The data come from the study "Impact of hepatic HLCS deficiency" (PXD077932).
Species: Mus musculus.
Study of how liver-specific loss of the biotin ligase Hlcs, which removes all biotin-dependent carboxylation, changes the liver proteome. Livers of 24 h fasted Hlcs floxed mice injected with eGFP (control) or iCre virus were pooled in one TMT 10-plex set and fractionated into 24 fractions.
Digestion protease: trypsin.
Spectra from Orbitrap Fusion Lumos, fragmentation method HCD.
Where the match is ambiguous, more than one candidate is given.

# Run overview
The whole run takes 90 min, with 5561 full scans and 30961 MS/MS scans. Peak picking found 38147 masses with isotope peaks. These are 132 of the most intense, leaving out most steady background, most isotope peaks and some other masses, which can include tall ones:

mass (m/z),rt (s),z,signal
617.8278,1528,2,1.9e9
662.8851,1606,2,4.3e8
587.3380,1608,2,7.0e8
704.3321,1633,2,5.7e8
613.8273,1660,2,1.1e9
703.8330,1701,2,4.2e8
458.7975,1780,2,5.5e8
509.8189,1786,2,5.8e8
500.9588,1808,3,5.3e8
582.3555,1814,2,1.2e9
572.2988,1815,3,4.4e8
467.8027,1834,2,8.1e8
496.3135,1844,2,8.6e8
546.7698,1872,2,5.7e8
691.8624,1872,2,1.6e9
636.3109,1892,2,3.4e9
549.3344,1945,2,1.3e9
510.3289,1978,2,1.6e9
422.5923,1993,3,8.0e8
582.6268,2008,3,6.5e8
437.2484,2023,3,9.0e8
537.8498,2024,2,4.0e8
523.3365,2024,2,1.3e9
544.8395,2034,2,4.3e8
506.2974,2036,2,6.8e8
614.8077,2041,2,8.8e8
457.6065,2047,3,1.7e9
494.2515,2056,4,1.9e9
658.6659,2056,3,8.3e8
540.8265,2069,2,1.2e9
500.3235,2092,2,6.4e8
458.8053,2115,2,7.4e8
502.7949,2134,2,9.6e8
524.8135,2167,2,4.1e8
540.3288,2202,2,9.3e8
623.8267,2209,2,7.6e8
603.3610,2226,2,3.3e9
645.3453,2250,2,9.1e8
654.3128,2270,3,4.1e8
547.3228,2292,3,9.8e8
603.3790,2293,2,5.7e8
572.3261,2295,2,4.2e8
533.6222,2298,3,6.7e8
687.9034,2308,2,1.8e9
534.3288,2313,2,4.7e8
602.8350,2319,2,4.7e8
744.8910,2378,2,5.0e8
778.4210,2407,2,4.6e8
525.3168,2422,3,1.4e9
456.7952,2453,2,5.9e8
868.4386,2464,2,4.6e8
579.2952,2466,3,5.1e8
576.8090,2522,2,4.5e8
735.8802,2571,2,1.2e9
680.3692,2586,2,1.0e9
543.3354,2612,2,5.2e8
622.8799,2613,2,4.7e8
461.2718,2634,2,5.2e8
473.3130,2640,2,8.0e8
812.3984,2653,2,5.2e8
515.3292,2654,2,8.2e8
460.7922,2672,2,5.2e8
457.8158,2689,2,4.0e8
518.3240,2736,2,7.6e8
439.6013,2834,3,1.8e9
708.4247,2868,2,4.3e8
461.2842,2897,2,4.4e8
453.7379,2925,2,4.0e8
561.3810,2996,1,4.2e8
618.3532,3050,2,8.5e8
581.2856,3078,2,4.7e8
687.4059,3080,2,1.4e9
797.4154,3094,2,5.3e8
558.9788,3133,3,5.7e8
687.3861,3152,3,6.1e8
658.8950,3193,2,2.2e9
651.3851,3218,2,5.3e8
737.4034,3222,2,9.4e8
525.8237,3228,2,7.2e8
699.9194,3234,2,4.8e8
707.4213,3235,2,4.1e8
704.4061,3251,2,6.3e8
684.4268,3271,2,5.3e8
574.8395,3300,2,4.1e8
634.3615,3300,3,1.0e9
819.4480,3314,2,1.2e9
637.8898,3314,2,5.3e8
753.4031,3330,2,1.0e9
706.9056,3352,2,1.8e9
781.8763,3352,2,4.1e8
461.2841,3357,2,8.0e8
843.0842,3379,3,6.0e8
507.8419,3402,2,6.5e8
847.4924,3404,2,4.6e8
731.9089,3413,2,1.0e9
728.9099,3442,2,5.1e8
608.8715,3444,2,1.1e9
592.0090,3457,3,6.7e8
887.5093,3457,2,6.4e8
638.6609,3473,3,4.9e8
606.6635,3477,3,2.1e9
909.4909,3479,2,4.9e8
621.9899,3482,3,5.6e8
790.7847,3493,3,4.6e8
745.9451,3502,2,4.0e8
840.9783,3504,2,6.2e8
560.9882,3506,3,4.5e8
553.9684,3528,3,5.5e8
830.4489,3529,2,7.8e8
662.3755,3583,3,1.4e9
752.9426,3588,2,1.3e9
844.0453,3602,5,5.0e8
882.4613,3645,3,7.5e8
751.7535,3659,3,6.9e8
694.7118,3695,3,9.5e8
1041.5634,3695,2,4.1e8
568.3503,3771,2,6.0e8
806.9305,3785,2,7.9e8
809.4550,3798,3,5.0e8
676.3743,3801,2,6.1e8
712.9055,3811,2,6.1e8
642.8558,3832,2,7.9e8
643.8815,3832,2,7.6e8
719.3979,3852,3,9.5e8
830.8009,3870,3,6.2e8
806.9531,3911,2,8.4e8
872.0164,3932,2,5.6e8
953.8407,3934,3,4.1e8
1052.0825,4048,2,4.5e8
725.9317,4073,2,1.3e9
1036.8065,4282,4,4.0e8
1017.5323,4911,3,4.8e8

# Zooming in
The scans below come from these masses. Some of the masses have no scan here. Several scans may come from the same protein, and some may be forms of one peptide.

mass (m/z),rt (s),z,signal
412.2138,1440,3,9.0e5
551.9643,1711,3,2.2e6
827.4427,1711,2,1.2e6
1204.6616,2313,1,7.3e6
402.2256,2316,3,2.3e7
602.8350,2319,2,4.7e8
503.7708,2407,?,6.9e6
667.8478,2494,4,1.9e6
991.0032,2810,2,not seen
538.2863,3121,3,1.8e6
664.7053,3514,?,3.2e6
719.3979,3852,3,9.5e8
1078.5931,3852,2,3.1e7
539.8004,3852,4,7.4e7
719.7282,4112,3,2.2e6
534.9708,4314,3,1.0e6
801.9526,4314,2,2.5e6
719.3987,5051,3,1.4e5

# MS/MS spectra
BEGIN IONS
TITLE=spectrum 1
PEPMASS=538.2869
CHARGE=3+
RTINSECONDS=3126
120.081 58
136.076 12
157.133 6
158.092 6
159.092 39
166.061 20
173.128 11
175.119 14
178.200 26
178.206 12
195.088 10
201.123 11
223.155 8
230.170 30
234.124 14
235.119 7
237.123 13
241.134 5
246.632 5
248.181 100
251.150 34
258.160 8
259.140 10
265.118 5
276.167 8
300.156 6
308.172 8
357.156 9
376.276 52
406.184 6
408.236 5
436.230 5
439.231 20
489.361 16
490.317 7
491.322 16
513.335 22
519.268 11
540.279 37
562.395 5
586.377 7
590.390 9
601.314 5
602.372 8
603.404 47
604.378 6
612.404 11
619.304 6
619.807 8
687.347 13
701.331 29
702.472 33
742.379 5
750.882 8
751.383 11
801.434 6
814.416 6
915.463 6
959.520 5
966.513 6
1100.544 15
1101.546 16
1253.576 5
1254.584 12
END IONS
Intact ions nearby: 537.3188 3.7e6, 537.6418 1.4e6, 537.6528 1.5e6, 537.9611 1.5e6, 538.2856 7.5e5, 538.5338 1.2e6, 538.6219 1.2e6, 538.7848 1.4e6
Putative peptide: IADLGNAC[Carbamidomethyl]WVHK[TMT6plex] (tentative, 50%)
Protein: SRSF protein kinase 2 (Srpk2, O54781) (or a close relative), if the peptide is right
Peaks accounted for:
y1 376.276
imm(W) 159.092
cleaved tag 230.170
y2 513.335
y3 612.404
b3 300.156
a2 157.133

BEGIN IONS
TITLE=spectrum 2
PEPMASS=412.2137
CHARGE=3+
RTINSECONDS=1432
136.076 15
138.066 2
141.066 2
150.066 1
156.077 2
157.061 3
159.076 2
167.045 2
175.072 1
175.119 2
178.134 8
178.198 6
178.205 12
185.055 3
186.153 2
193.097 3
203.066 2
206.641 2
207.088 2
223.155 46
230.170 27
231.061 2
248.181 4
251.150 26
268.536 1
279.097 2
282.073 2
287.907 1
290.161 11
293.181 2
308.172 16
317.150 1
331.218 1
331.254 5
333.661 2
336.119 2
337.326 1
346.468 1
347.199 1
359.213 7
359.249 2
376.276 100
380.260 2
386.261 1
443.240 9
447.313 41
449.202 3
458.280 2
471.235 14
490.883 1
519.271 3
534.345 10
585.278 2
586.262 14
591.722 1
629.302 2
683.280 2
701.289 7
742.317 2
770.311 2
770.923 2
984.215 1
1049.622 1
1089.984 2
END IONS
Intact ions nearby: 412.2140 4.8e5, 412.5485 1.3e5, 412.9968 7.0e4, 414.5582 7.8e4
Putative peptide: HIGYDDSAK[TMT6plex] (firm, 99%)
Protein: S-adenosylmethionine synthase isoform type-1 (Mat1a, Q91X83)
Peaks accounted for:
y1 376.276
a2 223.155
y2 447.313
cleaved tag 230.170
b2 251.150
b3 308.172
imm(Y) 136.076
b4 471.235
b5 586.262
b3-H2O 290.161
y3 534.345
a4 443.240
b6 701.289
int IGYD 449.202
int DS-H2O 185.055
y1-NH3 359.249
int DD 231.061
int SA 159.076
int DS 203.066
int YD 279.097
b6-H2O 683.280
int GYD 336.119
int SA-H2O 141.066
b7-H2O 770.311
int DS-CO 175.072

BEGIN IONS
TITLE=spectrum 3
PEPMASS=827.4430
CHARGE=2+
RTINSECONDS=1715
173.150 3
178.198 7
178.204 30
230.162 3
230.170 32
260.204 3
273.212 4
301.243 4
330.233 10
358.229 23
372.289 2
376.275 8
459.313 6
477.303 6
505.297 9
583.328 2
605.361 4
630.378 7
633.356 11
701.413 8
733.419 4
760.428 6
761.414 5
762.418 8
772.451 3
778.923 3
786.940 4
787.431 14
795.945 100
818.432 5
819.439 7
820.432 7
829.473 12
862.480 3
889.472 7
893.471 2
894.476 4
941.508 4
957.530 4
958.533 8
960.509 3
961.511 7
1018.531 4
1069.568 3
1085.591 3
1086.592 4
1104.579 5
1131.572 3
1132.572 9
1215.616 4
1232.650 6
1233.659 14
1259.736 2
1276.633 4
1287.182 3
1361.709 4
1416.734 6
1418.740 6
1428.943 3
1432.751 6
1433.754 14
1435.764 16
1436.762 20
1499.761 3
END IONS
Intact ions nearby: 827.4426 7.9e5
Putative peptide: [TMT6plex]-QFQQGAAGNM[Oxidation]K[TMT6plex] (firm, 99%)
Protein: Signal recognition particle subunit SRP54 (Srp54, P14576)
Peaks accounted for:
cleaved tag 230.170
b1 358.229
y7-CH4SO 829.473
b3 633.356
a1 330.233
b2 505.297
y1 376.275
y5-CH4SO 701.413
y4-CH4SO 630.378
b6 889.472
y10-CH4SO 1232.650
a2 477.303
y2-CH4SO 459.313
b4 761.414
b5 818.432
a4 733.419
y8-CH4SO 957.530
a3 605.361
y9-CH4SO 13C 1086.592
b9 1131.572
y9-CH4SO 1085.591
b7 960.509
y6-CH4SO 772.451
y7 893.471

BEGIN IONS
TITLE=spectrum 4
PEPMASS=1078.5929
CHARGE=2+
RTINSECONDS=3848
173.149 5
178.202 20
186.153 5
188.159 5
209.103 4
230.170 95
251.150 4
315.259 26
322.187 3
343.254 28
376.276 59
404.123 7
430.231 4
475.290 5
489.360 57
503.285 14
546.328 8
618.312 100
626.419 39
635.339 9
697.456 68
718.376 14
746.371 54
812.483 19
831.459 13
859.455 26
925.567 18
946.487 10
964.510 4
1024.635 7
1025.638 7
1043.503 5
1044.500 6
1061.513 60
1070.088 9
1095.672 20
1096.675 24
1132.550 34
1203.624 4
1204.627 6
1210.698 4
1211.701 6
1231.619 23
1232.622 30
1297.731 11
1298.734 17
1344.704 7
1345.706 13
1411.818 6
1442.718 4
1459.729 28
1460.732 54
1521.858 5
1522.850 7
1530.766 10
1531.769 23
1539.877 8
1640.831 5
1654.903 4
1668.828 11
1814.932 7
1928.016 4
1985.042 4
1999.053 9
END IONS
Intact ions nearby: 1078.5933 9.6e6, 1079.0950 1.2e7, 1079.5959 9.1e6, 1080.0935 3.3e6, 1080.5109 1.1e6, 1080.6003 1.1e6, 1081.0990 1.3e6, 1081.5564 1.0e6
Putative peptide: [TMT6plex]-IC[Carbamidomethyl]DQISDAVLDAHLK[TMT6plex] (firm, 99%)
Protein: S-adenosylmethionine synthase isoform type-1 (Mat1a, Q91X83)
Peaks accounted for:
b3 618.312
cleaved tag 230.170
y4 697.456
b7 1061.513
y1 376.276
y2 489.360
b4 746.371
y3 626.419
b8 1132.550
b9 13C 1232.622
b11 1459.729
b1 343.254
b5 859.455
a1 315.259
y8 13C 1096.675
b9 1231.619
y8 1095.672
y5 812.483
y6 925.567
y10 13C 1298.734
b2 503.285
a4 718.376
a5 831.459
y10 1297.731
b6 946.487
b12 1530.766
precursor-NH3++ 1070.088
b10 1344.704
y12-NH3 13C 1522.850
y7 13C 1025.638
int C[Carbamidomethyl]DQ 404.123
y7 1024.635
y9 13C 1211.701
b7-H2O 13C 1044.500
a9 13C 1204.627
b7-H2O 1043.503
y12-NH3 1521.858
a2 475.290
y9 1210.698
a9 1203.624
int AH 209.103
int HL 251.150
int AHL 322.187

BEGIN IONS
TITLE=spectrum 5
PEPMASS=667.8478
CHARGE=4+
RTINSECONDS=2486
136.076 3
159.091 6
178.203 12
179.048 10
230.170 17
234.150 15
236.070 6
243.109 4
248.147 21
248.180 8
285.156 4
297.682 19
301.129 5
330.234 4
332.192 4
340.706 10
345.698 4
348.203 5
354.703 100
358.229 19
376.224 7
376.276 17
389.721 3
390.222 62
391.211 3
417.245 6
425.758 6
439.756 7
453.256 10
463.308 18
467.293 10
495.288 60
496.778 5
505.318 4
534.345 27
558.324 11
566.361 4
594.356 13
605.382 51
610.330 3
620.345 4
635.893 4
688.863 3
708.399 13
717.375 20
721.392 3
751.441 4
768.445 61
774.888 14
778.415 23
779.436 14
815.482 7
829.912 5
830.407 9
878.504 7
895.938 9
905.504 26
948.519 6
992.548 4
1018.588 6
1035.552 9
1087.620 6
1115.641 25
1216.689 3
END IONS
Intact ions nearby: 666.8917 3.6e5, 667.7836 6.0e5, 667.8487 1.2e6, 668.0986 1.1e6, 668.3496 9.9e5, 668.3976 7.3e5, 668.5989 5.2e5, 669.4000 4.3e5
Putative peptide: [TMT6plex]-GAHVNAVNQN[Deamidated]GC[Carbamidomethyl]TPLHYAASK[TMT6plex] (firm, 99%)
Protein: 26S proteasome non-ATPase regulatory subunit 10 (Psmd10, Q9Z2X2)
Peaks accounted for:
b5++ 354.703
b6++ 390.222
y5 768.445
b3 495.288
y4 605.382
y3 534.345
y6 905.504
y8 1115.641
b3++ 248.147
y11++ 717.375
b4++ 297.682
b2 358.229
y2 463.308
y1 376.276
cleaved tag 230.170
y12++ 774.888
b6 779.436
b4 594.356
b5 708.399
y8++ 558.324
y6++ 453.256
a3 467.293
y14++ 895.938
y13-NH3++ 830.407
b7 878.504
b7++ 439.756
y7 1018.588
b8++ 496.778
int HY 301.129
y13-H2O++ 829.912
int PLH 348.203
b8 992.548
a4 566.361
b5-H2O++ 345.698
a6 751.441
int NQ 243.109
a2 330.234
int VNA 285.156
y9 1216.689
y10++ 688.863
imm(Y) 136.076

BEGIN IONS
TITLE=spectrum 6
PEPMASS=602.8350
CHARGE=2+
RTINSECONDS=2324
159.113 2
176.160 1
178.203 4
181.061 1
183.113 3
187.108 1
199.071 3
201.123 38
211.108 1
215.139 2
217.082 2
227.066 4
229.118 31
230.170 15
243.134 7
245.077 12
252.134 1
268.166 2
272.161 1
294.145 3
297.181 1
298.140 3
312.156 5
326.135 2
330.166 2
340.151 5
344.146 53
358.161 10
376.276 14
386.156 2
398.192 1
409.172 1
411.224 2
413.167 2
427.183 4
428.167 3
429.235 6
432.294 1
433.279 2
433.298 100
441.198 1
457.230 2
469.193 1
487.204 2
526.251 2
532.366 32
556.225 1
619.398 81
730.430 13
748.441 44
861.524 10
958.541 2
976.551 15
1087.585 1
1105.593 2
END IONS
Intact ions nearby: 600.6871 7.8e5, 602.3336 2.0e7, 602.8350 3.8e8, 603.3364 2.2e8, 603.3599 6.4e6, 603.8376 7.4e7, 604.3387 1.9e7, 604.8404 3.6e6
Putative peptide: DIDLETAAK[TMT6plex] (fair, 75%)
Peaks accounted for:
y4 619.398
b3 344.146
y5 748.441
a2 201.123
b2 229.118
y7 976.551
cleaved tag 230.170
y1 376.276
y5-H2O 730.430
y6 861.524
int DLE 358.161
int LE 243.134
a4 429.235
int DLE-H2O 340.151
int LE-CO 215.139
b4 457.230
y7-H2O 958.541
b3-H2O 326.135
b2-H2O 211.108

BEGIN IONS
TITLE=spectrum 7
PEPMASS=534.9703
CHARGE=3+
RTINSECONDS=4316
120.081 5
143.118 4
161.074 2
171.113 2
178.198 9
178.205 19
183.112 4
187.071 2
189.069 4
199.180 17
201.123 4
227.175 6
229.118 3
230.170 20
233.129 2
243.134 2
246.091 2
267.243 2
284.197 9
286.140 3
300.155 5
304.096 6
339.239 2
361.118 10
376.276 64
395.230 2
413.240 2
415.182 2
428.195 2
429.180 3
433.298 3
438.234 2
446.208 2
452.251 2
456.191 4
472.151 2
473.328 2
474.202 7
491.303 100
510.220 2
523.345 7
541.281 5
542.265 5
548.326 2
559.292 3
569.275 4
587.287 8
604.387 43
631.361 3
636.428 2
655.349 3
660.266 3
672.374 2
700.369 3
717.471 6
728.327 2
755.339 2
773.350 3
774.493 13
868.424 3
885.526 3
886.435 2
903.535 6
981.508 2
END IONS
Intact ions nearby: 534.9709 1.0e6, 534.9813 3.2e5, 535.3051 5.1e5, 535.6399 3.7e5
Putative peptide: LLGMGDIEGLIDK[TMT6plex] (firm, 99%)
Protein: Signal recognition particle subunit SRP54 (Srp54, P14576)
Peaks accounted for:
y2 491.303
y1 376.276
y3 604.387
cleaved tag 230.170
a2 199.180
y5 774.493
int GMGD 361.118
b3 284.197
b6 587.287
y6 903.535
b2 227.175
int MGD 304.096
y4 717.471
int IEG 300.155
int DI-CO 201.123
int LG-CO 143.118
int GM 189.069
b6-H2O 569.275
b9-H2O 868.424
a6 559.292
b7 700.369
int DI 229.118
y6-H2O 885.526
int GDI 286.140
int IEGL 413.240
int LG 171.113
int IE 243.134
b9 886.435
int GM-CO 161.074
a7 672.374
b10-H2O 981.508
int EG 187.071
int GDIE 415.182
int GMG 246.091

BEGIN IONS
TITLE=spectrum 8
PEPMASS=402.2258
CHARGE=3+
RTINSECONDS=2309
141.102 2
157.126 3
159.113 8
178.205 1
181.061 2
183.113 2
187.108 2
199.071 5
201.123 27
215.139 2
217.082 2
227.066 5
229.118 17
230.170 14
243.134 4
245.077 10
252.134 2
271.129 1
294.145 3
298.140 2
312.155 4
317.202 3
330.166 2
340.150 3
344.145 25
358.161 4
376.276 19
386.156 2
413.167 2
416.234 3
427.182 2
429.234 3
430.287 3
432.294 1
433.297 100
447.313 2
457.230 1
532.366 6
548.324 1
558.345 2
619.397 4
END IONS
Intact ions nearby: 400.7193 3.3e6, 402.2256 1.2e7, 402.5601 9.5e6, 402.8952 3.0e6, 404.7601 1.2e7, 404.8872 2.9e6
Putative peptide: DILDETAAK[TMT6plex] (firm, 99%)
Protein: Immunity-related GTPase family M protein 2 (Irgm2, A0A140LIF8)
Peaks accounted for:
a2 201.123
y1 376.276
b2 229.118
cleaved tag 230.170
int LDE 358.161
y4 619.397
y2-NH3 430.287
int LDE-H2O 340.150
a4 429.234
y2 447.313
b4 457.230

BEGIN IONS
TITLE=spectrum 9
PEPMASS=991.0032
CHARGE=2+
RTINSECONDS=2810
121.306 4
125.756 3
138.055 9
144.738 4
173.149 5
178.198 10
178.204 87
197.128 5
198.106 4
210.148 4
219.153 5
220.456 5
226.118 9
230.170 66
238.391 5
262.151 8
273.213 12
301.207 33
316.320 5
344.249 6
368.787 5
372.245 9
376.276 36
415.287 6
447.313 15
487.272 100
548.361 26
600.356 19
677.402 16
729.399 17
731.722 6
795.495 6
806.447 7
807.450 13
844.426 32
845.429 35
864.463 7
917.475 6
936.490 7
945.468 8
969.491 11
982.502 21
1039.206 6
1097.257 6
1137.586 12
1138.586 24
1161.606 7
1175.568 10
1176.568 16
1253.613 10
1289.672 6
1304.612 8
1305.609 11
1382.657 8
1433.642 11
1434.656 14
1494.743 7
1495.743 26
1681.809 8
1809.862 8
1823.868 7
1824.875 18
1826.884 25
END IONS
Putative peptide: [TMT6plex]-AADLEDTTEEETAK[TMT6plex] (firm, 99%)
Protein: SRSF protein kinase 2 (Srpk2, O54781)
Peaks accounted for:
b3 487.272
cleaved tag 230.170
y1 376.276
b1 301.207
b6 844.426
y3 548.361
b4 600.356
b5 729.399
y4 677.402
y2 447.313
b11 13C 1434.656
a1 273.213
y8 1137.586
b10 13C 1305.609
b11 1433.642
b9 1175.568
b2 372.245
b10 1304.612
b7 945.468
y5 806.447
y11 1494.743
y6-H2O 917.475
a2 344.249

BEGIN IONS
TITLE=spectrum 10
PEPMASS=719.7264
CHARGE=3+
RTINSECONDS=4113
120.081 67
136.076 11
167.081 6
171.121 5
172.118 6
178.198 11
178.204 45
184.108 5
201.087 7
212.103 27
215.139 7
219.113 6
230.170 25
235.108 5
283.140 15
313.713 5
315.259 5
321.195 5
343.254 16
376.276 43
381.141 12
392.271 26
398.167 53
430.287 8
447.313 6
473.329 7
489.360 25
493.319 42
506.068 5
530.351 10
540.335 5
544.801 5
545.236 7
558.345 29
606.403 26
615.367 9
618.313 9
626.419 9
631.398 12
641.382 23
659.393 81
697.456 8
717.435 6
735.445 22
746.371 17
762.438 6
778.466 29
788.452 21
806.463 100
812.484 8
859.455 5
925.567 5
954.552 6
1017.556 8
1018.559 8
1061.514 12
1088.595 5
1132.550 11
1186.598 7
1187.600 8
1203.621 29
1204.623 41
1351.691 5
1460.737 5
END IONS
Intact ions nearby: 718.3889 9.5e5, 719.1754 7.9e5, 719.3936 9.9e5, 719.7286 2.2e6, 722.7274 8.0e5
Putative peptide: [TMT6plex]-IC[Carbamidomethyl]DQISDAVLDAHLK[TMT6plex] picked at isotope +1 (tentative, 40%)
Protein: S-adenosylmethionine synthase isoform type-1 (Mat1a, Q91X83), if the peptide is right
Peaks accounted for:
y1 376.276
y2 489.360
cleaved tag 230.170
b4 746.371
b1 343.254
b7 1061.514
b8 1132.550
y3 626.419
b3 618.313
y5 812.484
y4 697.456
y6 925.567
a1 315.259
b5 859.455
y3++ 313.713

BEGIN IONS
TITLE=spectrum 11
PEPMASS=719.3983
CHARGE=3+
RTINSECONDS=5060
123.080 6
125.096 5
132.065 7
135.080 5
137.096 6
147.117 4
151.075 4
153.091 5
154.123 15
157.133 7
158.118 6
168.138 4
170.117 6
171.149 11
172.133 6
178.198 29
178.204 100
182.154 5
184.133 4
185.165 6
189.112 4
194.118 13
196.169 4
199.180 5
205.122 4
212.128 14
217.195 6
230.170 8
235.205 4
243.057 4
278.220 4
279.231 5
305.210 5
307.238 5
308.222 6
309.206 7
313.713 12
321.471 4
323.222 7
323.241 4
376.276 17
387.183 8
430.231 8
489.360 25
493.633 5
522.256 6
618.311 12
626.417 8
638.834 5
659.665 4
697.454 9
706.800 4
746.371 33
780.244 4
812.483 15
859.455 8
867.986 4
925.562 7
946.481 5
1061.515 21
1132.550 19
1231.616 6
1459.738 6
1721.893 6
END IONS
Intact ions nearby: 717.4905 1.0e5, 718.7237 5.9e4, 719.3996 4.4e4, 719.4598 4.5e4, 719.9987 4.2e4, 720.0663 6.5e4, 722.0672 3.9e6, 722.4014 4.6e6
Same neutral mass as scan 4, in a different charge state, but 20 min later. Shared peaks include scan 4's b9, b11, y1, y2, y3, y4, y5 and y6.
Putative peptide: [TMT6plex]-IC[Carbamidomethyl]DQISDAVLDAHLK[TMT6plex] (firm, 99%)
Protein: S-adenosylmethionine synthase isoform type-1 (Mat1a, Q91X83)
Peaks accounted for:
b4 746.371
y2 489.360
b7 1061.515
b8 1132.550
y1 376.276
y5 812.483
b3 618.311
y3++ 313.713
y4 697.454
b5 859.455
y3 626.417
cleaved tag 230.170
y6 925.562
b9 1231.616
b11 1459.738
b6 946.481

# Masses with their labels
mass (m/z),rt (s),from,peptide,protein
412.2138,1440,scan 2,HIGYDDSAK[TMT6plex],Mat1a
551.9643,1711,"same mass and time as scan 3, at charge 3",[TMT6plex]-QFQQGAAGNM[Oxidation]K[TMT6plex],Srp54
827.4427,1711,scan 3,[TMT6plex]-QFQQGAAGNM[Oxidation]K[TMT6plex],Srp54
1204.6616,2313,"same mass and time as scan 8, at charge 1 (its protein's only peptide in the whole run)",DILDETAAK[TMT6plex],Irgm2 (rests on one peptide)
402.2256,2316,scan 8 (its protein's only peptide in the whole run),DILDETAAK[TMT6plex],Irgm2 (rests on one peptide)
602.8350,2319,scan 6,DIDLETAAK[TMT6plex] (uncertain),-
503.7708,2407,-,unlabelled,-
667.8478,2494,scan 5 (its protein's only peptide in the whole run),[TMT6plex]-GAHVNAVNQN[Deamidated]GC[Carbamidomethyl]TPLHYAASK[TMT6plex],Psmd10 (rests on one peptide)
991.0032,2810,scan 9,[TMT6plex]-AADLEDTTEEETAK[TMT6plex],Srpk2
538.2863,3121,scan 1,IADLGNAC[Carbamidomethyl]WVHK[TMT6plex] (uncertain),"Srpk2 (or a close relative), if the peptide is right"
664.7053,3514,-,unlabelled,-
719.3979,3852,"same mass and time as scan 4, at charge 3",[TMT6plex]-IC[Carbamidomethyl]DQISDAVLDAHLK[TMT6plex],Mat1a
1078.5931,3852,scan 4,[TMT6plex]-IC[Carbamidomethyl]DQISDAVLDAHLK[TMT6plex],Mat1a
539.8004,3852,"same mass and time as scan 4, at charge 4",[TMT6plex]-IC[Carbamidomethyl]DQISDAVLDAHLK[TMT6plex],Mat1a
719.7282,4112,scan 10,[TMT6plex]-IC[Carbamidomethyl]DQISDAVLDAHLK[TMT6plex] picked at isotope +1 (only a guess),"Mat1a, if the peptide is right"
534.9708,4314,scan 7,LLGMGDIEGLIDK[TMT6plex],Srp54
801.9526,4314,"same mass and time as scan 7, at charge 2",LLGMGDIEGLIDK[TMT6plex],Srp54
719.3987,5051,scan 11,[TMT6plex]-IC[Carbamidomethyl]DQISDAVLDAHLK[TMT6plex],Mat1a

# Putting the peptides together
- Scans 2, 4 and 11: 2 peptides of S-adenosylmethionine synthase isoform type-1 (Mat1a, Q91X83). These scans cover residues 34-48 and 90-98 of its 396 residues. Scan 10 may belong here too.
- Scans 3 and 7: 2 peptides of Signal recognition particle subunit SRP54 (Srp54, P14576). These scans cover residues 294-306 and 486-496 of its 504 residues.